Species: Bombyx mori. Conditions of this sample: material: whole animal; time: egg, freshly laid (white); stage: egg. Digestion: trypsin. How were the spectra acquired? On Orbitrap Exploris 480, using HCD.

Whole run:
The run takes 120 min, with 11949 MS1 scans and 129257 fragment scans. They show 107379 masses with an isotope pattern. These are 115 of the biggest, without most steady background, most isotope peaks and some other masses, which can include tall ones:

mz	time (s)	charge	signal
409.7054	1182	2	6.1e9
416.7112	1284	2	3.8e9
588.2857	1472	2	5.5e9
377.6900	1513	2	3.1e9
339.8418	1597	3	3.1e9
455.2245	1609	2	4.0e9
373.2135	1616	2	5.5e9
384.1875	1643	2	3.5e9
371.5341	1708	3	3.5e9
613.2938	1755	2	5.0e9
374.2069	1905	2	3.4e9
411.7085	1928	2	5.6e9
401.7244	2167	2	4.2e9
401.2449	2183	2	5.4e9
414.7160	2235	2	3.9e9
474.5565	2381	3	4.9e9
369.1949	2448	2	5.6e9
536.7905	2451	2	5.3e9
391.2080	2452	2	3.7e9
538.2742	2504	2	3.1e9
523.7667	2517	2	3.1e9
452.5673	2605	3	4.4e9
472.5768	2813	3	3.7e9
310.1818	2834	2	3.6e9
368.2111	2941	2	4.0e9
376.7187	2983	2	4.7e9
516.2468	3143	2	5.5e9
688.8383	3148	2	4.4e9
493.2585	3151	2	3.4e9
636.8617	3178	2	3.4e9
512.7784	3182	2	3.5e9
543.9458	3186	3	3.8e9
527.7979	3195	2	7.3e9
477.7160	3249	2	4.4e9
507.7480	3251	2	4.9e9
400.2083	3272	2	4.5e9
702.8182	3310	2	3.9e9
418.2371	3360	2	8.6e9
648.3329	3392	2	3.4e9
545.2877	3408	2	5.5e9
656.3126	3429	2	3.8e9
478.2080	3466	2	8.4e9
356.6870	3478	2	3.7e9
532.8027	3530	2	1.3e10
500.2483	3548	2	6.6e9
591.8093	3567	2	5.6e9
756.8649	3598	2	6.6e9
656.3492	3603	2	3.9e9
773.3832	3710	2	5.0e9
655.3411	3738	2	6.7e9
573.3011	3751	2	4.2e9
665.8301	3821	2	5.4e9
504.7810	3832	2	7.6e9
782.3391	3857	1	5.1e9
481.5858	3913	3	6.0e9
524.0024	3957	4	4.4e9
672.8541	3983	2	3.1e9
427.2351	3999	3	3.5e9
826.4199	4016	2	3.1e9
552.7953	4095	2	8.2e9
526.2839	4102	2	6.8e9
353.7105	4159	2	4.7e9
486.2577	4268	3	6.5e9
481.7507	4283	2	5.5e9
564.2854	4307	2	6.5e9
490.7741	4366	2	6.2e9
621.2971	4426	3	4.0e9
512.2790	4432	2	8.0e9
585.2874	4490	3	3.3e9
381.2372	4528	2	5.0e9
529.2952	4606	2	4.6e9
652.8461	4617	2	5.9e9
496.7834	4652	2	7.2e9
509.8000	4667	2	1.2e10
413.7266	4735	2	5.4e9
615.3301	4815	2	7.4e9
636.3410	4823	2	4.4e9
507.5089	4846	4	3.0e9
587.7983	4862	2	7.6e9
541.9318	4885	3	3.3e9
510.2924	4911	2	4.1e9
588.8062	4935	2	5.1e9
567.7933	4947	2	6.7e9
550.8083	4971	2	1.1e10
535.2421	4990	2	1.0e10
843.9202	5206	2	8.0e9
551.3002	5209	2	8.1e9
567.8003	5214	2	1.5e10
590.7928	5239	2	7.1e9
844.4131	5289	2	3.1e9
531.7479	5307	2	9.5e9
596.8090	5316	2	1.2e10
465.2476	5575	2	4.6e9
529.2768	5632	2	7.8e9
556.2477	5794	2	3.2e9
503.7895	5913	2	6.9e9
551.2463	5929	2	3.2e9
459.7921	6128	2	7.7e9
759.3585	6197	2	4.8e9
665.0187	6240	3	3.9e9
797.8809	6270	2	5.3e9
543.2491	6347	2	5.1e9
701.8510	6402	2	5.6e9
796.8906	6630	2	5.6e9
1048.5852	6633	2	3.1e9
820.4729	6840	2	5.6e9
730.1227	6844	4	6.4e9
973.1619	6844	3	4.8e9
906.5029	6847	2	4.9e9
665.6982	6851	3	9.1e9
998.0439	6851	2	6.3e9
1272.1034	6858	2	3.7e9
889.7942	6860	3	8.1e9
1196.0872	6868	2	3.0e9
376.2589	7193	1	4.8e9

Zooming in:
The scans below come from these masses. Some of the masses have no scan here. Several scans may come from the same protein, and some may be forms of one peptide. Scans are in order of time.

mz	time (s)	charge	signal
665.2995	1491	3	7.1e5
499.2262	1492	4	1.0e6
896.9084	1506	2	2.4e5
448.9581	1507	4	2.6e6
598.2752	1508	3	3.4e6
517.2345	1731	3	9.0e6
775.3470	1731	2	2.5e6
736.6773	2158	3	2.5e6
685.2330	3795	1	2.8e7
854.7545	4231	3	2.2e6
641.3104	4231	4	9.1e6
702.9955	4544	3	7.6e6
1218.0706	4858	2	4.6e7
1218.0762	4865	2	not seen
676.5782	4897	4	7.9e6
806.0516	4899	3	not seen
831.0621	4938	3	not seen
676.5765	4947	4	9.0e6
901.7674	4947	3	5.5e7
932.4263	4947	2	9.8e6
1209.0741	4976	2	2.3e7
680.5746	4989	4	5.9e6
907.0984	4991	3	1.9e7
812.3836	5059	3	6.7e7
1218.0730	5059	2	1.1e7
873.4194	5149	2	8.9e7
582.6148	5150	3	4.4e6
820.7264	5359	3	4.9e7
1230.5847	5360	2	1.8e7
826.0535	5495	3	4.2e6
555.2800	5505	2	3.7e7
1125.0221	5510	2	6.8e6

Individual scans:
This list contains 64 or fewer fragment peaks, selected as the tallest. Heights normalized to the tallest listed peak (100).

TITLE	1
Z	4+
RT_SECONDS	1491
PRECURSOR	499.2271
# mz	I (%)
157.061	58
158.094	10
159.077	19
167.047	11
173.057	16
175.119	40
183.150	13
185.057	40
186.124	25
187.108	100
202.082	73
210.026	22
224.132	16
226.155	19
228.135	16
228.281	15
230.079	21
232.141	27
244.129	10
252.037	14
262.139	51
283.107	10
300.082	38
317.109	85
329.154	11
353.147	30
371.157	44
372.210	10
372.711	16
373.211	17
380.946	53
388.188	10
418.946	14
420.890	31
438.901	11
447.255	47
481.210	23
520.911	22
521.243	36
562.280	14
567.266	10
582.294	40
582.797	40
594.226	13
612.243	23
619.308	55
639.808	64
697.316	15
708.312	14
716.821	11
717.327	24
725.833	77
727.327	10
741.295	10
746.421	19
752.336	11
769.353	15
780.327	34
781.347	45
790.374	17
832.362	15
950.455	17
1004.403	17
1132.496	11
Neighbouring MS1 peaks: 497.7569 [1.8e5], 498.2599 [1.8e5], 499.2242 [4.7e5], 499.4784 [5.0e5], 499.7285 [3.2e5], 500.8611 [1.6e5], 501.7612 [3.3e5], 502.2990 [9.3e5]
Annotation: y2 +DK (262.139), y4 +GK (447.255), y4 2+ (224.132), y5 +D (562.280), y6 +G (619.308), y9 +PAY (950.455), y11 2+ +GR (582.294), y12 2+ +D (639.808), y13 2+ +D (697.316), y14 2+ +G (725.833), b2 +SN (202.082), b3 +D (317.109), b14 2+ (716.821), y2-H2O (244.129), y3-NH3 (373.211), y3-NH3 2+ (187.108), y14-NH3 2+ (717.327), y15-NH3 2+ (781.347), b2-NH3 (185.057), b3-NH3 (300.082), int. GD (173.057), int. GK (186.124), int. VQ (228.135), int. ND (230.079), y11 2+ 13C (582.797)
Likeliest peptide: SNDVQGDDGRPAYGDGKDK
Certainty: 0.99

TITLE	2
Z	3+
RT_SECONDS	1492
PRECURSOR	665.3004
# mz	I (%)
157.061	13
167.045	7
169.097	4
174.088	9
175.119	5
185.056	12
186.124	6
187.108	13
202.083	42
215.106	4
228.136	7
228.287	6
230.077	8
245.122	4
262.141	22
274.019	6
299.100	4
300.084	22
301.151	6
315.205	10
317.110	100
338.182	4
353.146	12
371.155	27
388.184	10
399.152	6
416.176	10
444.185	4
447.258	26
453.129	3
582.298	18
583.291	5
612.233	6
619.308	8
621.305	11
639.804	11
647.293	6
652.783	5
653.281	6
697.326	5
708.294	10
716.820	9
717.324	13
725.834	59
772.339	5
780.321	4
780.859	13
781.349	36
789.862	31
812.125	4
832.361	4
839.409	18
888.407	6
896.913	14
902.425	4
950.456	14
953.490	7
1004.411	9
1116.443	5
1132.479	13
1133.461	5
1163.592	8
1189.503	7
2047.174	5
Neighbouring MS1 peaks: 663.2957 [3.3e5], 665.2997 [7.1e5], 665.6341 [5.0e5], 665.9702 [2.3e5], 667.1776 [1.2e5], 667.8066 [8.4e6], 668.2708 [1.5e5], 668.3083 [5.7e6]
Same neutral mass as scan 1, at another charge and at about the same time. The peaks in common include that scan's y2, y4, y6, y9, y11 2+, y12 2+, y13 2+ and y14 2+.
Annotation: y2 +DK (262.141), y4 +GK (447.258), y6 +GD (619.308), y9 +PAY (950.456), y11 +GR (1163.592), y11 2+ (582.298), y12 2+ +D (639.804), y13 2+ +D (697.326), y14 2+ +G (725.834), y15 2+ +Q (789.862), y16 2+ +V (839.409), y17 2+ +D (896.913), b2 +SN (202.083), b3 +D (317.110), b4 +V (416.176), b14 2+ (716.820), y3-NH3 2+ (187.108), y6-H2O 2+ (301.151), y14-NH3 2+ (717.324), y15-H2O 2+ (780.859), y15-NH3 2+ (781.349), y17-NH3 2+ (888.407), b2-NH3 (185.056), b3-H2O (299.100), b3-NH3 (300.084), b4-NH3 (399.152), b14-NH3 2+ (708.294), a2 (174.088), a4 (388.184), int. PA (169.097), int. GK (186.124), int. VQ (228.136), int. ND (230.077), int. DDGR (444.185)
Likeliest peptide: SNDVQGDDGRPAYGDGKDK
Certainty: 0.99

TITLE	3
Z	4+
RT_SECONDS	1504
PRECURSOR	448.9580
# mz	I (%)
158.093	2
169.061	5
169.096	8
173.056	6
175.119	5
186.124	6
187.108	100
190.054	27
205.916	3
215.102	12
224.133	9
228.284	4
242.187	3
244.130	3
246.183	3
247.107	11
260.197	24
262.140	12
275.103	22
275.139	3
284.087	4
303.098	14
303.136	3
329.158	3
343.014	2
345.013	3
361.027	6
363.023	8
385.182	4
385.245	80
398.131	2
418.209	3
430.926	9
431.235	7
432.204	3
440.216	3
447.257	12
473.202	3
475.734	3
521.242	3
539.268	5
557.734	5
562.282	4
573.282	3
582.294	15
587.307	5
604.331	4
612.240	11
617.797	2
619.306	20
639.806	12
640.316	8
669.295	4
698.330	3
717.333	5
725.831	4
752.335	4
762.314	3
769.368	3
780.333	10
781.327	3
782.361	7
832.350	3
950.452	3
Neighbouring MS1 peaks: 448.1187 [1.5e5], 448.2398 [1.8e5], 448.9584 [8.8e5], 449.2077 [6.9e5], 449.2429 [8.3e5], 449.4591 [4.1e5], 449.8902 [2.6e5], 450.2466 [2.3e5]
Compared with scan 1, this peptide measures about 201.08 Da lighter. The peaks in common include that scan's y4, y4 2+, y5, y6, y9, y11 2+, y12 2+ and y14 2+.
Annotation: y2 +DK (262.140), y4 +GK (447.257), y4 2+ (224.133), y5 +D (562.282), y6 +G (619.306), y7 +Y (782.361), y9 +PA (950.452), y9 2+ (475.734), y11 2+ +GR (582.294), y12 2+ +D (639.806), y14 2+ +GD (725.831), b2 +DV (215.102), y2-H2O (244.130), y11-H2O 2+ (573.282), a2 (187.108), int. DGR (329.158)
Likeliest peptide: DVQGDDGRPAYGDGKDK
Certainty: 0.99

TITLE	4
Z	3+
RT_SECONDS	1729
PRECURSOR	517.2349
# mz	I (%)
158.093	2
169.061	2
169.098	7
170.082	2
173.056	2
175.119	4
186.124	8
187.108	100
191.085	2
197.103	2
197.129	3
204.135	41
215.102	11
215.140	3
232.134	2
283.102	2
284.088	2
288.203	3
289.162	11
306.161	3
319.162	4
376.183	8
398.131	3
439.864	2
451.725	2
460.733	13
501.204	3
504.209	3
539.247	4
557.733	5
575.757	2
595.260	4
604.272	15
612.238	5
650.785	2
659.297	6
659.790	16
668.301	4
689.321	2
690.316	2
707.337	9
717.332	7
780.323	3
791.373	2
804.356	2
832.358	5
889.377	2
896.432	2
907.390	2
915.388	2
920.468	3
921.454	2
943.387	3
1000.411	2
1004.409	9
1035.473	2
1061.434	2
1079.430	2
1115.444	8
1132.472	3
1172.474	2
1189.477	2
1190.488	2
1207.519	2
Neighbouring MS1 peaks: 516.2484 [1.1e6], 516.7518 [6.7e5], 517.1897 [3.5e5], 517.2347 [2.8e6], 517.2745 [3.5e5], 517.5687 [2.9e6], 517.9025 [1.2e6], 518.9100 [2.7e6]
Against scan 3, the neutral mass is about 243.12 Da lighter. The peaks in common include that scan's b2. Shifted by that mass: scan 3's y4 to 204.135 (y2 here), y5 to 319.162 (y3 here), y6 to 376.183 (y4 here), y7 to 539.247 (y5 here), y9 to 707.337 (y7 here).
Annotation: y2 +GK (204.135), y3 +D (319.162), y4 +G (376.183), y5 +Y (539.247), y7 +PA (707.337), y9 +GR (920.468), y9 2+ (460.733), y11 2+ +DD (575.757), y12 2+ +G (604.272), y13 2+ +Q (668.301), b2 +DV (215.102), y2-H2O (186.124), y7-H2O (689.321), y7-NH3 (690.316), y9-H2O 2+ (451.725), y12-H2O 2+ (595.260), y13-H2O 2+ (659.297), y13-NH3 2+ (659.790), a2 (187.108), int. PA (169.098), int. GD (173.056), int. PAYGD (504.209)
Likeliest peptide: DVQGDDGRPAYGDGK
Certainty: 0.99

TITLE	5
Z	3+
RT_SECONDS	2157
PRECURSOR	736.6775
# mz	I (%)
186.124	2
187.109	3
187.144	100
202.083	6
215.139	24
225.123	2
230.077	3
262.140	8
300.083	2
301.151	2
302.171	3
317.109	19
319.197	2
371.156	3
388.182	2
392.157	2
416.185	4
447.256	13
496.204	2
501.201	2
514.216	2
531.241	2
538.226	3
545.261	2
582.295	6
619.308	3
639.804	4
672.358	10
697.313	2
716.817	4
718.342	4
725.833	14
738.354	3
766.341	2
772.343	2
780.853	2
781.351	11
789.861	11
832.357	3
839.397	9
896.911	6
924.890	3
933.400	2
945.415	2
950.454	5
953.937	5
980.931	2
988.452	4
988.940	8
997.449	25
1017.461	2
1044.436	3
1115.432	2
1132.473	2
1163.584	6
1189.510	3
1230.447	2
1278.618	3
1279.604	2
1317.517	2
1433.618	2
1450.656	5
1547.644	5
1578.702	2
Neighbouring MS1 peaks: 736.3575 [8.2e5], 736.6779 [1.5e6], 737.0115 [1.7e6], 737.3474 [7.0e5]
Against scan 2, this peptide measures about 214.13 Da heavier. Shared peaks include that scan's y9, y11, y11 2+, y12 2+, y14 2+, y15 2+, y16 2+ and y17 2+. Moved by the same mass: scan 2's b3 to 531.241 (b5 here).
Annotation: y2 +DK (262.140), y4 +GK (447.256), y6 +GD (619.308), y9 +PAY (950.454), y11 +GR (1163.584), y11 2+ (582.295), y12 +D (1278.618), y12 2+ (639.804), y14 +GD (1450.656), y14 2+ (725.833), y15 +Q (1578.702), y15 2+ (789.861), y16 2+ +V (839.397), y17 2+ +D (896.911), y18 2+ +N (953.937), y19 2+ +S (997.449), b2 +TL (215.139), b3 +S (302.171), b5 +ND (531.241), y3-NH3 2+ (187.109), y5-NH3 (545.261), y6-H2O 2+ (301.151), y14-NH3 (1433.618), y15-H2O 2+ (780.853), y15-NH3 2+ (781.351), y18-NH3 2+ (945.415), y19-H2O 2+ (988.452), y19-NH3 2+ (988.940), b5-NH3 (514.216), a2 (187.144), int. GK (186.124), int. SN (202.083), int. ND (230.077), int. SND (317.109)
Likeliest peptide: TLSNDVQGDDGRPAYGDGKDK
Certainty: 0.99

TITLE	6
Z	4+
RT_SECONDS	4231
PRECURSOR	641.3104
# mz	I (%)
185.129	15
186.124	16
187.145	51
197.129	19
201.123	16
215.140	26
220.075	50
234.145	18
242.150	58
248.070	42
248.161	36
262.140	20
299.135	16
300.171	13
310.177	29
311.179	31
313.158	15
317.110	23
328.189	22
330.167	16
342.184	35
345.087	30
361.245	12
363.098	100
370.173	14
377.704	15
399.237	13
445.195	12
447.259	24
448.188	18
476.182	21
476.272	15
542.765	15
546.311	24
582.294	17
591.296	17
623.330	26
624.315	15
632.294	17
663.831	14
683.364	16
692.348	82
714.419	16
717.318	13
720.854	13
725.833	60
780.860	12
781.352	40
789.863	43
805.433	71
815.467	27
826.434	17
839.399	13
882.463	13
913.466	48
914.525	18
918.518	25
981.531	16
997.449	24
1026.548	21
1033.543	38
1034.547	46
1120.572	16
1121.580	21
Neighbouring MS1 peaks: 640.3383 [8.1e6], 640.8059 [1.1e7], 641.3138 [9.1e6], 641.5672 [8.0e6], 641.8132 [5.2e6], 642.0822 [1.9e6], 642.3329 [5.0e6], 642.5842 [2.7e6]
Compared with scan 5, the neutral mass is about 354.20 Da heavier. Recurring here: scan 5's y2, y4, y11 2+, y14 2+, y15 2+, y16 2+ and y19 2+.
Annotation: y2 +DK (262.140), y4 +GK (447.259), y11 2+ (582.294), y14 2+ +GDD (725.833), y15 2+ +Q (789.863), y16 2+ +V (839.399), y19 2+ +SND (997.449), b3 +GLA (242.150), y14-NH3 2+ (717.318), y15-H2O 2+ (780.860), y15-NH3 2+ (781.352)
Likeliest peptide: GLALTLSNDVQGDDGRPAYGDGKDK
Certainty: 0.90

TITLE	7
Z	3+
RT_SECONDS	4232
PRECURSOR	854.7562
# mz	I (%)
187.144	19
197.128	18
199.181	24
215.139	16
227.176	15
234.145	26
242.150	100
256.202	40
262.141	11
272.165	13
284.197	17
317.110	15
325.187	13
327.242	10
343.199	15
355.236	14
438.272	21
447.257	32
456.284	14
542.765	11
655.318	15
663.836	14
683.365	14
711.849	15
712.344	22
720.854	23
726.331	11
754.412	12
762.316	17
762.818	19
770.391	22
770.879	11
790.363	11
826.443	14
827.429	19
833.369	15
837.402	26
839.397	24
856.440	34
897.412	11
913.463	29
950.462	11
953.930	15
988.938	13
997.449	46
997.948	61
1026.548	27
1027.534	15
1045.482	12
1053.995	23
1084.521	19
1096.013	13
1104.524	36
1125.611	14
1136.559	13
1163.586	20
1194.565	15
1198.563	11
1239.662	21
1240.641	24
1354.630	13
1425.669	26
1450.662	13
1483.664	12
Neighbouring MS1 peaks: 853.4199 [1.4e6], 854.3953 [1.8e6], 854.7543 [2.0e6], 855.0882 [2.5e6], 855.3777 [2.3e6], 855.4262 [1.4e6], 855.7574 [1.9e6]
Same neutral mass as scan 6, in a different charge state and at about the same time. Recurring here: that scan's b3, y2, y4, y16 2+ and y19 2+.
Annotation: y2 +DK (262.141), y4 +GK (447.257), y9 (950.462), y11 +GR (1163.586), y14 +GDD (1450.662), y16 2+ +VQ (839.397), y18 2+ +ND (953.930), y19 2+ +S (997.449), y20 2+ +L (1053.995), y21 2+ +T (1104.524), b3 +GLA (242.150), b4 +L (355.236), b5 +T (456.284), y19-NH3 2+ (988.938), y20-NH3 2+ (1045.482), y21-NH3 2+ (1096.013), b5-H2O (438.272), a4 (327.242), int. SND (317.110), y19 2+ 13C (997.948)
Likeliest peptide: GLALTLSNDVQGDDGRPAYGDGKDK
Certainty: 0.90

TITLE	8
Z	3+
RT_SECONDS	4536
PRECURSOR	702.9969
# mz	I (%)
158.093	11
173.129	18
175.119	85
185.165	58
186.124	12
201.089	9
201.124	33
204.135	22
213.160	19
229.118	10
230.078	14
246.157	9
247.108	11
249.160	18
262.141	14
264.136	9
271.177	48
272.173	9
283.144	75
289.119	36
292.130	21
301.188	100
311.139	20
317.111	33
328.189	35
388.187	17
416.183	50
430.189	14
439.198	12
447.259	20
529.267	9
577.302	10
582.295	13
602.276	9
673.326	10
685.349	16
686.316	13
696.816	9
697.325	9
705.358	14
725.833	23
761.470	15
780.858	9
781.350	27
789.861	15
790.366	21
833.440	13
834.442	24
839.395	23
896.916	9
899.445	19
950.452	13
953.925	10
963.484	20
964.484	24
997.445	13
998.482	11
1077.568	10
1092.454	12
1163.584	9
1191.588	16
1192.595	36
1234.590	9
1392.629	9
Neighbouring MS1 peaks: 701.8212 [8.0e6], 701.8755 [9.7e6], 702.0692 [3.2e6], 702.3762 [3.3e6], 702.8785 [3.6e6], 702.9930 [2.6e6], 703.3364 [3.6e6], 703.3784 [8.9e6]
Relative to scan 5, this peptide measures about 101.04 Da lighter. The peaks in common include scan 5's y11, y11 2+, y14 2+, y15 2+, y16 2+, y17 2+, y18 2+ and y19 2+. Shifted by that mass: scan 5's b3 to 201.124 (b2 here), b5 to 430.189 (b4 here).
Annotation: y2 +DK (262.141), y4 +GK (447.259), y9 (950.452), y11 +GR (1163.584), y11 2+ (582.295), y13 2+ +DD (697.325), y14 2+ +G (725.833), y15 2+ +Q (789.861), y16 2+ +V (839.395), y17 2+ +D (896.916), y18 2+ +N (953.925), y19 2+ +S (997.445), b2 +LS (201.124), b4 +ND (430.189), b5 +V (529.267), y6-NH3 (602.276), y15-H2O 2+ (780.858), y15-NH3 2+ (781.350), a2 (173.129), int. GDG (230.078), int. AYG (292.130), int. SND (317.111), y15 2+ 13C (790.366)
Likeliest peptide: LSNDVQGDDGRPAYGDGKDK
Certainty: 0.99

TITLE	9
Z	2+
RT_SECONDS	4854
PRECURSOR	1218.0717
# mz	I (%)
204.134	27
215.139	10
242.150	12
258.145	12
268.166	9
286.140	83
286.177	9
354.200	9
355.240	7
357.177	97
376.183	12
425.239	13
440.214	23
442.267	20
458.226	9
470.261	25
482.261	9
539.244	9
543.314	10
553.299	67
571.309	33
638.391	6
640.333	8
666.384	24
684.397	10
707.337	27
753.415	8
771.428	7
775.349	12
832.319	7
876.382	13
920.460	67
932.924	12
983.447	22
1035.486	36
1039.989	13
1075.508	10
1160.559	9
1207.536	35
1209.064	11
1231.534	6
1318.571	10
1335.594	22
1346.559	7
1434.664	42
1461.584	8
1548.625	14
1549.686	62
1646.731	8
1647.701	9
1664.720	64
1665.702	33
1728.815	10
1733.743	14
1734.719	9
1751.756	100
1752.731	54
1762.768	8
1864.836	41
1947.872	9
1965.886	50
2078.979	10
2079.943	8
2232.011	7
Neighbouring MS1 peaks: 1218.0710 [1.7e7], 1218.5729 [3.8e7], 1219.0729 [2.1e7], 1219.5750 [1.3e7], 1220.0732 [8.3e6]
Compared with scan 4, this peptide measures about 885.45 Da heavier. Shared peaks include that scan's y2, y4, y5, y7 and y9.
Annotation: y2 +GK (204.134), y4 +GD (376.183), y5 +Y (539.244), y7 +PA (707.337), y9 +GR (920.460), y10 +D (1035.486), y12 +GD (1207.536), y13 +Q (1335.594), y14 +V (1434.664), y15 +D (1549.686), y15 2+ (775.349), y16 +N[Deamidated] (1664.720), y17 +S (1751.756), y17 2+ (876.382), y18 +L (1864.836), y18 2+ (932.924), y19 +T (1965.886), y19 2+ (983.447), y20 +L (2078.979), y20 2+ (1039.989), y21 2+ +A (1075.508), y23 2+ +GL (1160.559), b3 +DGL (286.140), b4 +A (357.177), b5 +L (470.261), b6 +T (571.309), b7 +L (684.397), b8 +S (771.428), b17 (1728.815), b22 (2232.011), y13-NH3 (1318.571), y16-NH3 (1647.701), y17-H2O (1733.743), y17-NH3 (1734.719), y19-H2O (1947.872), b6-H2O (553.299), b7-H2O (666.384), b8-H2O (753.415), a3 (258.145), a5 (442.267), a6 (543.314), precursor-H2O 2+ (1209.064), int. LT (215.139), int. GLA (242.150), int. ALT-H2O (268.166), int. ALT (286.177)
Likeliest peptide: DGLALTLSN[Deamidated]DVQGDDGRPAYGDGK
Certainty: 0.99

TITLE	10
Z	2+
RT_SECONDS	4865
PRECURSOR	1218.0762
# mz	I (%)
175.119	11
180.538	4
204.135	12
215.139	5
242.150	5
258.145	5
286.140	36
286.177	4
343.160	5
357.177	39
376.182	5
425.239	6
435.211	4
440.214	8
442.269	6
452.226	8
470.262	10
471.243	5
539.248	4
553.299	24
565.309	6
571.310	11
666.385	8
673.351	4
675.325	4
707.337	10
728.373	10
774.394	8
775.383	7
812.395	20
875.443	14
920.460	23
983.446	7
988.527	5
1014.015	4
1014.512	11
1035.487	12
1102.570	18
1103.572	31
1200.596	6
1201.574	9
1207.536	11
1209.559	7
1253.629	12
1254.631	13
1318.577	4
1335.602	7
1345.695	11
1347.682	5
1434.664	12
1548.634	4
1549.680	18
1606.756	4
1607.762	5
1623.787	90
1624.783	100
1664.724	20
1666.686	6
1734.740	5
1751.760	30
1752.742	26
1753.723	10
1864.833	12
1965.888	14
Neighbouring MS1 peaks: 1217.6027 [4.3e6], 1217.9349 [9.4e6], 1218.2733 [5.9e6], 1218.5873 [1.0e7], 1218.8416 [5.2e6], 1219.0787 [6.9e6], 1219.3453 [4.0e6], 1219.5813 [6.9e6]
Same precursor as scan 9 and at about the same time. Recurring here: scan 9's y13, y14, y15, y16, y17, y18, y19 and y19 2+.
Annotation: y2 +GK (204.135), y4 +GD (376.182), y5 +Y (539.248), y7 +PA (707.337), y9 +GR (920.460), y10 +D (1035.487), y12 +GD (1207.536), y13 +Q (1335.602), y14 +V (1434.664), y15 +D (1549.680), y16 +N[Deamidated] (1664.724), y17 +S (1751.760), y18 +L (1864.833), y19 +T (1965.888), y19 2+ (983.446), b3 +DGL (286.140), b4 +A (357.177), b5 +L (470.262), b6 +T (571.310), y13-NH3 (1318.577), b6-H2O (553.299), b7-H2O (666.385), a3 (258.145), a5 (442.269), precursor-NH3 2+ (1209.559), int. LT (215.139), int. GLA (242.150), int. ALT (286.177), int. DVQ (343.160)
Likeliest peptide: DGLALTLSN[Deamidated]DVQGDDGRPAYGDGK
Certainty: 0.98

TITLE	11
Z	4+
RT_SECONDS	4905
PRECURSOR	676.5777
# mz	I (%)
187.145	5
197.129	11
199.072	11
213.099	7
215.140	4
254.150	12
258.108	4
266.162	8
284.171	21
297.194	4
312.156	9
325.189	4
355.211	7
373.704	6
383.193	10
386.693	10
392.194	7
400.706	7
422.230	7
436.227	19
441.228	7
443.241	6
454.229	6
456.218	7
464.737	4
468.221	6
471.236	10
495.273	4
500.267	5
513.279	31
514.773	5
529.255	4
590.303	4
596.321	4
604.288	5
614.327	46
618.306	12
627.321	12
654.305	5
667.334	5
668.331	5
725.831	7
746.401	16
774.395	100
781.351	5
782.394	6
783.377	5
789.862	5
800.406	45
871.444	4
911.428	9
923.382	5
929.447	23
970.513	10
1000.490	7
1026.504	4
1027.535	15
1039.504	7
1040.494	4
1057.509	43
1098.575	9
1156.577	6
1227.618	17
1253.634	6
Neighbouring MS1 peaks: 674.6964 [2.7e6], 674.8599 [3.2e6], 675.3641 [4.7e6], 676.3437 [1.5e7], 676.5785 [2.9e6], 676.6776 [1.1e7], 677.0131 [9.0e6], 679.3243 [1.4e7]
Annotation: y14 2+ (725.831), y15 2+ +Q (789.862), b2 +[Delta:H(2)C(2)]-DG (199.072), b3 +L (312.156), b4 +A (383.193), b10 (1026.504), b12 +VQ (1253.634), y15-NH3 2+ (781.351)
Likeliest peptide: [Delta:H(2)C(2)]-DGLALTLSNDVQGDDGRPAYGDGKDK
Certainty: 0.30

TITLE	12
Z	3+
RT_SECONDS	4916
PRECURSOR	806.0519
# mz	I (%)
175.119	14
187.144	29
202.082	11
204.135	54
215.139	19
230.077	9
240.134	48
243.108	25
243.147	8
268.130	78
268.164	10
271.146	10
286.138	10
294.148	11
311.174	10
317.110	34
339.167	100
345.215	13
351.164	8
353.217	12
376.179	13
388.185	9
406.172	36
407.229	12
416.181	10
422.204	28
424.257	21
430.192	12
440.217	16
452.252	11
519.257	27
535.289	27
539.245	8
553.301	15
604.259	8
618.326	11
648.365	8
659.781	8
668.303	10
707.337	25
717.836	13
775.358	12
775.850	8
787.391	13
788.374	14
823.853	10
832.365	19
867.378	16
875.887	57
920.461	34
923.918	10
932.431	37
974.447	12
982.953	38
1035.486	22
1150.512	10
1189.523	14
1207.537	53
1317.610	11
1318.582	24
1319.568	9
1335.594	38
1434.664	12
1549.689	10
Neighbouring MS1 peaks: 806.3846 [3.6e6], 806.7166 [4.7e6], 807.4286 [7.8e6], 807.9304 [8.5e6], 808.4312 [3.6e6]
Against scan 9, the neutral mass is about 18.99 Da lighter. The peaks in common include scan 9's y5, y7, y9, y10, y12, y13, y14 and y15.
Annotation: y2 +GK (204.135), y5 +YGD (539.245), y7 +PA (707.337), y9 +GR (920.461), y10 +D (1035.486), y11 +D (1150.512), y12 +G (1207.537), y13 +Q (1335.594), y13 2+ (668.303), y14 +V (1434.664), y14 2+ (717.836), y15 +D (1549.689), y16 2+ +N (832.365), y17 2+ +S (875.887), y18 2+ +L (932.431), y19 2+ +T (982.953), b3 +D[Dehydrated]GL (268.130), b4 +A (339.167), b5 +L (452.252), b6 +T (553.301), y12-H2O (1189.523), y13-NH3 2+ (659.781), y16-NH3 2+ (823.853), y17-NH3 2+ (867.378), y18-NH3 2+ (923.918), y19-NH3 2+ (974.447), b6-H2O (535.289), a3 (240.134), a4 (311.174), a5 (424.257), int. LT-CO (187.144), int. SN (202.082), int. LT (215.139), int. ND (230.077), int. SND (317.110), int. SNDV (416.181), int. LSND (430.192)
Likeliest peptide: D[Dehydrated]GLALTLSNDVQGDDGRPAYGDGK
Certainty: 0.85

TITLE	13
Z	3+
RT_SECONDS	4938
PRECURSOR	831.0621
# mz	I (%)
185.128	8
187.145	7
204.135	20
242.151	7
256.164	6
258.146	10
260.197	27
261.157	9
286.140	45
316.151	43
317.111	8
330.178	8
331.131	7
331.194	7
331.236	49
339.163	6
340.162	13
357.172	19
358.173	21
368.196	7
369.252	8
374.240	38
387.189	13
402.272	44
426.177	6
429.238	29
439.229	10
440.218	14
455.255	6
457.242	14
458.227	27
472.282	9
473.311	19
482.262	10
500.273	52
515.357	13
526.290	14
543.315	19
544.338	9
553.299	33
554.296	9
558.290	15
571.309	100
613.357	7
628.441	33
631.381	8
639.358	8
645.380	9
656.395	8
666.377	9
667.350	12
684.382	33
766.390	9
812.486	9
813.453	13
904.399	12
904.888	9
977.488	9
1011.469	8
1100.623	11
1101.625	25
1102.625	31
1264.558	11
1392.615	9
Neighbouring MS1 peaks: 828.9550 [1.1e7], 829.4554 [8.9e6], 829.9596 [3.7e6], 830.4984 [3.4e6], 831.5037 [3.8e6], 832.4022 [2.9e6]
Annotation: y1 +K[Carbamidomethyl] (204.135), y2 +G (261.157), y9 (977.488), y12 +GDD (1264.558), y13 +Q (1392.615), y17 2+ (904.399), y19 2+ +TL (1011.469), b3 +DGL (286.140), b6 +ALT (571.309), y3-H2O (358.173), b4-H2O (339.163), b6-H2O (553.299), b7-H2O (666.377), a3 (258.146), a6 (543.315), int. GLA (242.151), int. SND (317.111)
Likeliest peptide: DGLALTLSNDVQGDDGRPAYGDGK[Carbamidomethyl]
Certainty: 0.35

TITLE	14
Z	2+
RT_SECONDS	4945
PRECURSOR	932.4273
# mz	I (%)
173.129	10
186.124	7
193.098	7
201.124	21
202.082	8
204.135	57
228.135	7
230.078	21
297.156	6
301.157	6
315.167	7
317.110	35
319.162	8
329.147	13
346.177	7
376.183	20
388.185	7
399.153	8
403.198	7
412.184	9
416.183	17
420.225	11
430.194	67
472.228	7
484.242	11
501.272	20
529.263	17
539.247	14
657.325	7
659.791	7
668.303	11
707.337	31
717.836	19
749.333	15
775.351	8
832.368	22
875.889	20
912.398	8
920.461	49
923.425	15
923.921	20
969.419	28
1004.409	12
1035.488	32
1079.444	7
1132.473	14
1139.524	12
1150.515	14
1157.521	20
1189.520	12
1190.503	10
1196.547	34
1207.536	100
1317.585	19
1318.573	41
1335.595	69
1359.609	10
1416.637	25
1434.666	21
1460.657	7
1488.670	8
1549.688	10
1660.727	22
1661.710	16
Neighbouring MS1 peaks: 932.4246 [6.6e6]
Compared with scan 8, this peptide measures about 243.13 Da lighter. The peaks in common include scan 8's b2, b4 and b5. Moved by the same mass, divided by the ion's charge: that scan's y4 to 204.135 (y2 here), y9 to 707.337 (y7 here), y11 to 920.461 (y9 here), y15 2+ to 668.303 (y13 2+ here), y16 2+ to 717.836 (y14 2+ here).
Annotation: y2 +GK (204.135), y3 +D (319.162), y4 +G (376.183), y5 +Y (539.247), y7 +PA (707.337), y9 +GR (920.461), y10 +D (1035.488), y11 +D (1150.515), y12 +G (1207.536), y13 +Q (1335.595), y13 2+ (668.303), y14 +V (1434.666), y14 2+ (717.836), y15 +D (1549.688), y15 2+ (775.351), y16 2+ +N (832.368), y17 2+ +S (875.889), b2 +LS (201.124), b3 +N (315.167), b4 +D (430.194), b5 +V (529.263), b6 +Q (657.325), b11 (1157.521), b14 +PAY (1488.670), b16 +GD (1660.727), y2-H2O (186.124), y12-H2O (1189.520), y12-NH3 (1190.503), y13-H2O (1317.585), y13-NH3 (1318.573), y13-NH3 2+ (659.791), b3-H2O (297.156), b4-H2O (412.184), a2 (173.129), precursor-H2O 2+ (923.425), precursor-NH3 2+ (923.921), int. SN (202.082), int. VQ (228.135), int. ND (230.078), int. SND (317.110), int. NDV (329.147)
Likeliest peptide: LSNDVQGDDGRPAYGDGK
Certainty: 0.99

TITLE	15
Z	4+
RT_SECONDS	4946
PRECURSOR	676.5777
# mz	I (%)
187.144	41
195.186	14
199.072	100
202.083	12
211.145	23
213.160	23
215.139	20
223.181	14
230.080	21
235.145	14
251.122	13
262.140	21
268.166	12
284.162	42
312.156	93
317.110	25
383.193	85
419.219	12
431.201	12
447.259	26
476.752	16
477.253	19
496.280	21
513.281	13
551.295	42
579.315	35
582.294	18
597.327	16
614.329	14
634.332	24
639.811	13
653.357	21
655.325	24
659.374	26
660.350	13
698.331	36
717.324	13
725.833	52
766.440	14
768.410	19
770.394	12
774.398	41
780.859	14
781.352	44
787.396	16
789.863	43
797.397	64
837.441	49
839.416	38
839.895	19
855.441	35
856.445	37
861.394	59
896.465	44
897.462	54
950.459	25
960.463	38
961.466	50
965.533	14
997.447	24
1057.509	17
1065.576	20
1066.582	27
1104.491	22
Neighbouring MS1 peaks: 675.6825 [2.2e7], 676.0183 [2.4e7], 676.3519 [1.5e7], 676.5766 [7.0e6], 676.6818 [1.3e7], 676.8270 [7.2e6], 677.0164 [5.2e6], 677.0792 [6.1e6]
Compared with scan 7, this peptide measures about 141.03 Da heavier. Shared peaks include scan 7's y2, y4, y9 and y19 2+. Shifted by that mass: that scan's b3 to 383.193 (b4 here), b4 to 496.280 (b5 here), b5 to 597.327 (b6 here).
Annotation: y2 +DK (262.140), y4 +GK (447.259), y9 (950.459), y11 2+ +GR (582.294), y12 2+ +D (639.811), y14 2+ +GD (725.833), y15 2+ +Q (789.863), y19 2+ (997.447), b2 +[Delta:H(2)C(2)]-DG (199.072), b3 +L (312.156), b4 +A (383.193), b5 +L (496.280), b6 +T (597.327), b19 2+ (961.466), y14-NH3 2+ (717.324), y15-H2O 2+ (780.859), y15-NH3 2+ (781.352), b6-H2O (579.315), a3 (284.162), int. LT-CO (187.144), int. SN (202.083), int. LT (215.139), int. ND (230.080), int. SND (317.110)
Likeliest peptide: [Delta:H(2)C(2)]-DGLALTLSNDVQGDDGRPAYGDGKDK
Certainty: 0.85

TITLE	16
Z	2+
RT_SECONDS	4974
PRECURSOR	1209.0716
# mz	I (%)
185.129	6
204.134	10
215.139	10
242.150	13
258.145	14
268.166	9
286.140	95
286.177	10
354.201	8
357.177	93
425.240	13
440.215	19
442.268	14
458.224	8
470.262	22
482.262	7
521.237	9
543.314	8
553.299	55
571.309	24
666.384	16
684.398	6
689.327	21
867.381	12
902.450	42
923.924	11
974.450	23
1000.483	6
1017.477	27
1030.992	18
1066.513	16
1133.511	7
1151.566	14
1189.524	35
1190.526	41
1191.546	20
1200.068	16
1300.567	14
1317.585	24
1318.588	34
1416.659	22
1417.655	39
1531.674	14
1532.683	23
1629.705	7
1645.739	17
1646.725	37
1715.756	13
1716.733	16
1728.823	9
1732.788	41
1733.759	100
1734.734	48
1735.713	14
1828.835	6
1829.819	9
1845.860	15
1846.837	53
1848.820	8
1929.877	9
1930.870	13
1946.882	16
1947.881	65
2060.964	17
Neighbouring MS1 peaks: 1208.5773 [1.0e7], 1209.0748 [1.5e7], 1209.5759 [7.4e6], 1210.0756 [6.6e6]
Annotation: none
Likeliest peptide: not identified

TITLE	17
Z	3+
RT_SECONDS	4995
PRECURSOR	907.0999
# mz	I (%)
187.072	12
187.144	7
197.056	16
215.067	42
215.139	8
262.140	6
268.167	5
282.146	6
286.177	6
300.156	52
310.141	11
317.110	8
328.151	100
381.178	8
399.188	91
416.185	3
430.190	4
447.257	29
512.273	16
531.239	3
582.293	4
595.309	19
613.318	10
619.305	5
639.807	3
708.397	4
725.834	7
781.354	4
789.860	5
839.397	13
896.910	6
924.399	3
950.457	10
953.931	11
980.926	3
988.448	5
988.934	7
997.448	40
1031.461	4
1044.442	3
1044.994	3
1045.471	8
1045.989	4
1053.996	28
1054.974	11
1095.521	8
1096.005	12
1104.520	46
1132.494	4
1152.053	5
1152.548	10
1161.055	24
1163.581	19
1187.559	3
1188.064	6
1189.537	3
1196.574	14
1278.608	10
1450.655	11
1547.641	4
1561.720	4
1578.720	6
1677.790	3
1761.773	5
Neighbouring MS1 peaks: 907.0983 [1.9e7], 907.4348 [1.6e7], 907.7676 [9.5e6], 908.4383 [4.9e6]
Relative to scan 15, the neutral mass is about 16.00 Da heavier. Recurring here: that scan's y2, y4, y9, y11 2+, y12 2+, y14 2+, y15 2+ and y19 2+. Moved by the same mass: that scan's b2 to 215.067, b3 to 328.151, b4 to 399.188, b5 to 512.273, b6 to 613.318.
Annotation: y2 +DK (262.140), y4 +GK (447.257), y6 +GD (619.305), y9 +PAY (950.457), y11 +GR (1163.581), y11 2+ (582.293), y12 +D (1278.608), y12 2+ (639.807), y14 +GD (1450.655), y14 2+ (725.834), y15 +Q (1578.720), y15 2+ (789.860), y16 +V (1677.790), y16 2+ (839.397), y17 2+ +D (896.910), y18 2+ +N (953.931), y19 2+ +S (997.448), y20 2+ +L (1053.996), y21 2+ +T (1104.520), y22 2+ +L (1161.055), y23 2+ +A (1196.574), b2 +[Acetyl]-DG (215.067), b3 +L (328.151), b4 +A (399.188), b5 +L (512.273), b6 +T (613.318), y15-NH3 2+ (781.354), y19-H2O 2+ (988.448), y19-NH3 2+ (988.934), y20-H2O 2+ (1044.994), y20-NH3 2+ (1045.471), y21-NH3 2+ (1096.005), y22-H2O 2+ (1152.053), y22-NH3 2+ (1152.548), y23-H2O 2+ (1187.559), y23-NH3 2+ (1188.064), b2-H2O (197.056), b3-H2O (310.141), b4-H2O (381.178), b6-H2O (595.309), b7-H2O (708.397), a2 (187.072), a3 (300.156), int. LT-CO (187.144), int. LT (215.139), int. ALT-H2O (268.167), int. ALT (286.177), int. SND (317.110)
Likeliest peptide: [Acetyl]-DGLALTLSNDVQGDDGRPAYGDGKDK
Certainty: 0.90

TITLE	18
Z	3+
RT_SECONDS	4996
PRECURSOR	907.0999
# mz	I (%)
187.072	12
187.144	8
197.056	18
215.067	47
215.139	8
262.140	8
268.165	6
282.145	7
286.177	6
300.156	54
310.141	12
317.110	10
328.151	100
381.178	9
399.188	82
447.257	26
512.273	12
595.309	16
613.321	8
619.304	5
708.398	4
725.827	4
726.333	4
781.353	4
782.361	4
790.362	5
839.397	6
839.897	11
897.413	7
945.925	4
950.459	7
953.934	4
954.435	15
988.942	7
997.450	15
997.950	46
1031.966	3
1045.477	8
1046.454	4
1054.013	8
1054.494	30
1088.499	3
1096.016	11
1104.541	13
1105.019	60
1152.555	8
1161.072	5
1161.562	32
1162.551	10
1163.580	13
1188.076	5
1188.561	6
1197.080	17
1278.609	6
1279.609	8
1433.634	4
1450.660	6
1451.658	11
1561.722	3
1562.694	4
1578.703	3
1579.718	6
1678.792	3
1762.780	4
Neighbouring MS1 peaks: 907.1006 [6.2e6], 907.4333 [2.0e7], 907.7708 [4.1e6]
Same precursor as scan 17 and at about the same time. Shared peaks include that scan's y9, y11, y12, y14, y14 2+, y16 2+, y18 2+ and y19 2+.
Annotation: y2 +DK (262.140), y4 +GK (447.257), y6 +GD (619.304), y9 +PAY (950.459), y11 +GR (1163.580), y12 +D (1278.609), y14 +GD (1450.660), y14 2+ (725.827), y16 2+ +VQ (839.397), y18 2+ +ND (953.934), y19 2+ +S (997.450), b2 +[Acetyl]-DG (215.067), b3 +L (328.151), b4 +A (399.188), b5 +L (512.273), b6 +T (613.321), y14-NH3 (1433.634), y15-NH3 2+ (781.353), y19-NH3 2+ (988.942), y20-NH3 2+ (1045.477), b2-H2O (197.056), b3-H2O (310.141), b4-H2O (381.178), b6-H2O (595.309), b7-H2O (708.398), a2 (187.072), a3 (300.156), int. LT-CO (187.144), int. LT (215.139), int. ALT-H2O (268.165), int. ALT (286.177), int. SND (317.110), y14 2+ 13C (726.333), y16 2+ 13C (839.897), y12 13C (1279.609)
Likeliest peptide: [Acetyl]-DGLALTLSNDVQGDDGRPAYGDGKDK
Certainty: 0.90

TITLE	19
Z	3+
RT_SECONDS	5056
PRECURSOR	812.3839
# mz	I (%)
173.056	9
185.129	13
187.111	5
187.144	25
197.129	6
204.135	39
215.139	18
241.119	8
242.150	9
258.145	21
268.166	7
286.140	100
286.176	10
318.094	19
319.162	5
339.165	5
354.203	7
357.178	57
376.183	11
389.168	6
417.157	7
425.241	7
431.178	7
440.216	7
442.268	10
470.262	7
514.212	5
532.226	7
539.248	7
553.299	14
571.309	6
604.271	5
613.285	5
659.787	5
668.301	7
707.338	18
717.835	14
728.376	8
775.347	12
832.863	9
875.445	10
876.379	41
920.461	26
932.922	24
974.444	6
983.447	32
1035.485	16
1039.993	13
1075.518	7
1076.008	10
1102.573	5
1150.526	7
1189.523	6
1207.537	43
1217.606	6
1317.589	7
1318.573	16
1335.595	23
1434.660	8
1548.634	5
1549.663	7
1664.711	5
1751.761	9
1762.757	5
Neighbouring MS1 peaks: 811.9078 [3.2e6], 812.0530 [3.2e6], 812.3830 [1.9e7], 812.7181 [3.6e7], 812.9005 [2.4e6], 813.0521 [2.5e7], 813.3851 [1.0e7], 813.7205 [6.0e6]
Same neutral mass as scan 9, at another charge, but 3 min later. Recurring here: that scan's y14, y15 2+, y16, y17, y17 2+, y18 2+, y19 2+ and y20 2+.
Annotation: y2 +GK (204.135), y3 +D (319.162), y4 +G (376.183), y5 +Y (539.248), y7 +PA (707.338), y9 +GR (920.461), y10 +D (1035.485), y12 +GD (1207.537), y12 2+ (604.271), y13 +Q (1335.595), y13 2+ (668.301), y14 +V (1434.660), y14 2+ (717.835), y15 2+ +D (775.347), y16 +N[Deamidated] (1664.711), y16 2+ (832.863), y17 +S (1751.761), y17 2+ (876.379), y18 2+ +L (932.922), y19 2+ +T (983.447), y20 2+ +L (1039.993), b2 +DG (173.056), b3 +L (286.140), b4 +A (357.178), b5 +L (470.262), b6 +T (571.309), y12-H2O (1189.523), y13-H2O (1317.589), y13-NH3 (1318.573), y13-NH3 2+ (659.787), y19-H2O 2+ (974.444), b4-H2O (339.165), b6-H2O (553.299), a3 (258.145), a5 (442.268), int. LA (185.129), int. LT-CO (187.144), int. LT-H2O (197.129), int. LT (215.139), int. GLA (242.150), int. ALT-H2O (268.166), int. ALT (286.176), int. SN[Deamidated]D (318.094), int. LSN[Deamidated]D (431.178)
Likeliest peptide: DGLALTLSN[Deamidated]DVQGDDGRPAYGDGK
Certainty: 0.99

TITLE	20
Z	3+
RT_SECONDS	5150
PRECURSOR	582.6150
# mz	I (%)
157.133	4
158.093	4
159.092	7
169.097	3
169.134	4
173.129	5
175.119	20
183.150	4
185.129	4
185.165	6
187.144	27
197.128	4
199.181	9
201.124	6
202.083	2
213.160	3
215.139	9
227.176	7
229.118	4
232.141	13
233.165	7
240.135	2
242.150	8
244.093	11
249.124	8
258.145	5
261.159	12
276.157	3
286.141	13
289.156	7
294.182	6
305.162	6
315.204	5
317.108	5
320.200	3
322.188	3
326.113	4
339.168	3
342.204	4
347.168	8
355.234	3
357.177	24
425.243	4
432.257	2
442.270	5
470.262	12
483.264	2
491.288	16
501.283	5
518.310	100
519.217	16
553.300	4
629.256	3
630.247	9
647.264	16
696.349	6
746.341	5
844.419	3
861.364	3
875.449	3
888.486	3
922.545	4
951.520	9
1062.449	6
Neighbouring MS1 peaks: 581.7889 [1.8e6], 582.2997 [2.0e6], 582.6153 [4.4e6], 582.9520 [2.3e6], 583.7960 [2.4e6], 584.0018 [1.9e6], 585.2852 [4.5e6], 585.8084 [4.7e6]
Relative to scan 9, this peptide measures about 689.31 Da lighter. The peaks in common include scan 9's b3, b4 and b5. Shifted by that mass: scan 9's y17 to 1062.449 (y10 here).
Annotation: y1 +R (175.119), y2 +G (232.141), y3 +D (347.168), y5 +GD (519.217), y7 +VQ (746.341), y8 +D (861.364), y10 +SN (1062.449), b3 +DGL (286.141), b4 +A (357.177), b5 +L (470.262), y1-NH3 (158.093), y6-NH3 (630.247), b4-H2O (339.168), b6-H2O (553.300), a3 (258.145), a5 (442.270), int. GLA (242.150), int. SND (317.108), int. GLAL (355.234)
Likeliest peptide: DGLALTLSNDVQGDDGR
Certainty: 0.99

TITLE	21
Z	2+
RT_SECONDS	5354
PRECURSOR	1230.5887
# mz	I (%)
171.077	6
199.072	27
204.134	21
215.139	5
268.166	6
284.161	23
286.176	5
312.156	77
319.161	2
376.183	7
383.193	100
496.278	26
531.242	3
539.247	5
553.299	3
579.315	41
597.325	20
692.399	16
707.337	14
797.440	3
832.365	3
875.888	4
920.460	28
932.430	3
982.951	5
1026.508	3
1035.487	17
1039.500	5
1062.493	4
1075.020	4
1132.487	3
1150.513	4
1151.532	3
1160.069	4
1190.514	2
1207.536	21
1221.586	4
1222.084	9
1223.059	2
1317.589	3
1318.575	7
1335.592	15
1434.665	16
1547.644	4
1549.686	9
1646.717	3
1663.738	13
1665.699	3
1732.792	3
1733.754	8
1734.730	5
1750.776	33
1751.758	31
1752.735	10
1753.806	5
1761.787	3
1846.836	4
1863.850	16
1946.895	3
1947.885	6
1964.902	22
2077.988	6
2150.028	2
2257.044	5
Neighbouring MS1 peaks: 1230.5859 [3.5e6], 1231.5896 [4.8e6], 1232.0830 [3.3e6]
Compared with scan 15, this peptide measures about 243.12 Da lighter. Recurring here: that scan's b2, b3, b4, b5 and b6. Moved by the same mass, divided by the ion's charge: scan 15's y4 to 204.134 (y2 here), y9 to 707.337 (y7 here), y19 2+ to 875.888 (y17 2+ here).
Annotation: y2 +GK (204.134), y3 +D (319.161), y4 +G (376.183), y5 +Y (539.247), y7 +PA (707.337), y9 +GR (920.460), y10 +D (1035.487), y11 +D (1150.513), y12 +G (1207.536), y13 +Q (1335.592), y14 +V (1434.665), y15 +D (1549.686), y16 +N (1663.738), y16 2+ (832.365), y17 +S (1750.776), y17 2+ (875.888), y18 +L (1863.850), y18 2+ (932.430), y19 +T (1964.902), y19 2+ (982.951), y20 +L (2077.988), y20 2+ (1039.500), y21 2+ +A (1075.020), y23 2+ +GL (1160.069), b2 +[Delta:H(2)C(2)]-DG (199.072), b3 +L (312.156), b4 +A (383.193), b5 +L (496.278), b6 +T (597.325), b8 +LS (797.440), b10 +ND (1026.508), b22 (2257.044), y12-NH3 (1190.514), y13-H2O (1317.589), y13-NH3 (1318.575), y16-NH3 (1646.717), y18-NH3 (1846.836), y19-H2O (1946.895), y19-NH3 (1947.885), b6-H2O (579.315), b7-H2O (692.399), a2 (171.077), a3 (284.161), precursor-H2O 2+ (1221.586), precursor-NH3 2+ (1222.084), int. LT (215.139), int. ALT-H2O (268.166), int. ALT (286.176)
Likeliest peptide: [Delta:H(2)C(2)]-DGLALTLSNDVQGDDGRPAYGDGK
Certainty: 0.90

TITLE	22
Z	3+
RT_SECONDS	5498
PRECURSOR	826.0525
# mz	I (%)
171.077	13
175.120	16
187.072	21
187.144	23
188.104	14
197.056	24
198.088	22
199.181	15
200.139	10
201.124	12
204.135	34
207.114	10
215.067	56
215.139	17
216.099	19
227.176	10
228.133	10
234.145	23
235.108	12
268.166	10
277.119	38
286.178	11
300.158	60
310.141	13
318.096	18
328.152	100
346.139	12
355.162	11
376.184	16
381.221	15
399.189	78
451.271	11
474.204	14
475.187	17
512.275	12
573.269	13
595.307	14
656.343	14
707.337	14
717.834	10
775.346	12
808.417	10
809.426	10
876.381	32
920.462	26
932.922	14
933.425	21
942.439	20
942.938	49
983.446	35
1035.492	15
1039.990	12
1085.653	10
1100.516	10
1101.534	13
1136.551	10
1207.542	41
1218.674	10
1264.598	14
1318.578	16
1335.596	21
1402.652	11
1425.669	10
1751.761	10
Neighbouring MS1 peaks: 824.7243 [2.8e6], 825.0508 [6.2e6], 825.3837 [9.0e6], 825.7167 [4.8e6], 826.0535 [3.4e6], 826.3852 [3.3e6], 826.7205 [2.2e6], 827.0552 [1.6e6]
Relative to scan 17, the neutral mass is about 243.14 Da lighter. Recurring here: scan 17's b2, b3, b4 and b5. Shifted by that mass, divided by the ion's charge: that scan's y15 to 1335.596 (y13 here), y16 2+ to 717.834 (y14 2+ here), y17 2+ to 775.346 (y15 2+ here).
Annotation: y2 +GK (204.135), y4 +GD (376.184), y7 +PAY (707.337), y9 +GR (920.462), y10 +D (1035.492), y12 +GD (1207.542), y13 +Q (1335.596), y14 2+ +V (717.834), y15 2+ +D (775.346), b2 +[Acetyl]-DG (215.067), b3 +L (328.152), b4 +A (399.189), b5 +L (512.275), y13-NH3 (1318.578), b2-H2O (197.056), b3-H2O (310.141), b6-H2O (595.307), a2 (187.072), a3 (300.158), int. LT-CO (187.144), int. VQ-CO (200.139), int. LS (201.124), int. AY-CO (207.114), int. LT (215.139), int. VQ (228.133), int. AY (235.108), int. ALT-H2O (268.166), int. ALT (286.178)
Likeliest peptide: [Acetyl]-DGLALTLSNDVQGDDGRPAYGDGK
Certainty: 0.90

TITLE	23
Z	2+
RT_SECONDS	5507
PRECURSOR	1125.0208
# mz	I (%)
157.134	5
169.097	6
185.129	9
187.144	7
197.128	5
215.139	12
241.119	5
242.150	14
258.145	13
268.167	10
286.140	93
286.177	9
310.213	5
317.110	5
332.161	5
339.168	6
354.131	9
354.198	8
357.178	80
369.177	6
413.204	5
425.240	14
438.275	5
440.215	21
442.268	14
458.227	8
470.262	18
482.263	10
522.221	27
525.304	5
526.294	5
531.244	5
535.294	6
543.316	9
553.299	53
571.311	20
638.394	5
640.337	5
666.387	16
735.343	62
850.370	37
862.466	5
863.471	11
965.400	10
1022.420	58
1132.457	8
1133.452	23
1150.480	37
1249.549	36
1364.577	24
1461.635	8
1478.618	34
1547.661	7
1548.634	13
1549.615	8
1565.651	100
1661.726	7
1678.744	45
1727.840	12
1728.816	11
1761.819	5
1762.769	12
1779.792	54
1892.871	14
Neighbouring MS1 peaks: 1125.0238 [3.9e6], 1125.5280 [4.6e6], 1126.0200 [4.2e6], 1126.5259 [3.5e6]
Against scan 20, this peptide measures about 503.20 Da heavier. Shared peaks include that scan's b3, b4 and b5. Moved by the same mass: scan 20's y2 to 735.343 (y7 here), y3 to 850.370 (y8 here), y5 to 1022.420 (y10 here), y7 to 1249.549 (y12 here), y8 to 1364.577 (y13 here).
Annotation: y3 +YGD (354.131), y5 +PA (522.221), y7 +GR (735.343), y8 +D (850.370), y9 +D (965.400), y10 +G (1022.420), y11 +Q (1150.480), y12 +V (1249.549), y13 +D (1364.577), y14 +N (1478.618), y15 +S (1565.651), y16 +L (1678.744), y17 +T (1779.792), y18 +L (1892.871), b3 +DGL (286.140), b4 +A (357.178), b5 +L (470.262), b6 +T (571.311), b17 (1727.840), y11-NH3 (1133.452), y15-NH3 (1548.634), y17-NH3 (1762.769), b4-H2O (339.168), b6-H2O (553.299), b7-H2O (666.387), a3 (258.145), a5 (442.268), a6 (543.316), int. LA-CO (157.134), int. PA (169.097), int. LA (185.129), int. LT-CO (187.144), int. LT-H2O (197.128), int. LT (215.139), int. GLA (242.150), int. ALT-H2O (268.167), int. ALT (286.177), int. SND (317.110), int. PAY (332.161)
Likeliest peptide: DGLALTLSNDVQGDDGRPAYGD
Certainty: 0.99

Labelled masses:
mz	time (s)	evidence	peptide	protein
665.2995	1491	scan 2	SNDVQGDDGRPAYGDGKDK	LP3
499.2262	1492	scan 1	SNDVQGDDGRPAYGDGKDK	LP3
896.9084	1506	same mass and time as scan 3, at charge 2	DVQGDDGRPAYGDGKDK	LP3
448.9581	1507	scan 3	DVQGDDGRPAYGDGKDK	LP3
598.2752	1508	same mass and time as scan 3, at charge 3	DVQGDDGRPAYGDGKDK	LP3
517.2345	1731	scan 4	DVQGDDGRPAYGDGK	LP3
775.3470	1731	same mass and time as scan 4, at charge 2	DVQGDDGRPAYGDGK	LP3
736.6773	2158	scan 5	TLSNDVQGDDGRPAYGDGKDK	LP3
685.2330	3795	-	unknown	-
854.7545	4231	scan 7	GLALTLSNDVQGDDGRPAYGDGKDK	LP3
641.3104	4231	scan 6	GLALTLSNDVQGDDGRPAYGDGKDK	LP3
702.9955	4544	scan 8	LSNDVQGDDGRPAYGDGKDK	LP3
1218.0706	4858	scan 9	DGLALTLSN[Deamidated]DVQGDDGRPAYGDGK	LP3
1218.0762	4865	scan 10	DGLALTLSN[Deamidated]DVQGDDGRPAYGDGK	LP3
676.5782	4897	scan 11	[Delta:H(2)C(2)]-DGLALTLSNDVQGDDGRPAYGDGKDK (only a guess)	LP3, if the peptide is right
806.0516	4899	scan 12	D[Dehydrated]GLALTLSNDVQGDDGRPAYGDGK	LP3
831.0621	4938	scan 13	DGLALTLSNDVQGDDGRPAYGDGK[Carbamidomethyl] (only a guess)	LP3, if the peptide is right
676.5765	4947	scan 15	[Delta:H(2)C(2)]-DGLALTLSNDVQGDDGRPAYGDGKDK	LP3
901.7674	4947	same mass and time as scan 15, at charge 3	[Delta:H(2)C(2)]-DGLALTLSNDVQGDDGRPAYGDGKDK	LP3
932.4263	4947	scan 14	LSNDVQGDDGRPAYGDGK	LP3
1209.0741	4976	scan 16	unknown	-
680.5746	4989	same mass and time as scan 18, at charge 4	[Acetyl]-DGLALTLSNDVQGDDGRPAYGDGKDK	LP3
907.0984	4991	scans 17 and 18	[Acetyl]-DGLALTLSNDVQGDDGRPAYGDGKDK	LP3
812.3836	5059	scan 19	DGLALTLSN[Deamidated]DVQGDDGRPAYGDGK	LP3
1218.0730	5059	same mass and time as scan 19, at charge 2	DGLALTLSN[Deamidated]DVQGDDGRPAYGDGK	LP3
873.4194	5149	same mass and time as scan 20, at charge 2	DGLALTLSNDVQGDDGR	LP3 (or a close relative)
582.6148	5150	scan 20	DGLALTLSNDVQGDDGR	LP3 (or a close relative)
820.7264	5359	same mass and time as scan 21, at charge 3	[Delta:H(2)C(2)]-DGLALTLSNDVQGDDGRPAYGDGK	LP3
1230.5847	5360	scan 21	[Delta:H(2)C(2)]-DGLALTLSNDVQGDDGRPAYGDGK	LP3
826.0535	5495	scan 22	[Acetyl]-DGLALTLSNDVQGDDGRPAYGDGK	LP3
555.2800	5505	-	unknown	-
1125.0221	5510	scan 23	DGLALTLSNDVQGDDGRPAYGD	LP3

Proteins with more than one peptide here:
- Scans 1, 2, 3, 4, 5, 6, 7, 8, 9, 10, 12, 14, 15, 17, 18, 19, 20, 21, 22 and 23: 11 peptides of Low molecular mass lipoprotein 3 (LP3, Q00802). These scans cover residues 114-139 of its 256 residues. 1 of the peptides could also come from a close relative. Scans 11 and 13 may belong here too.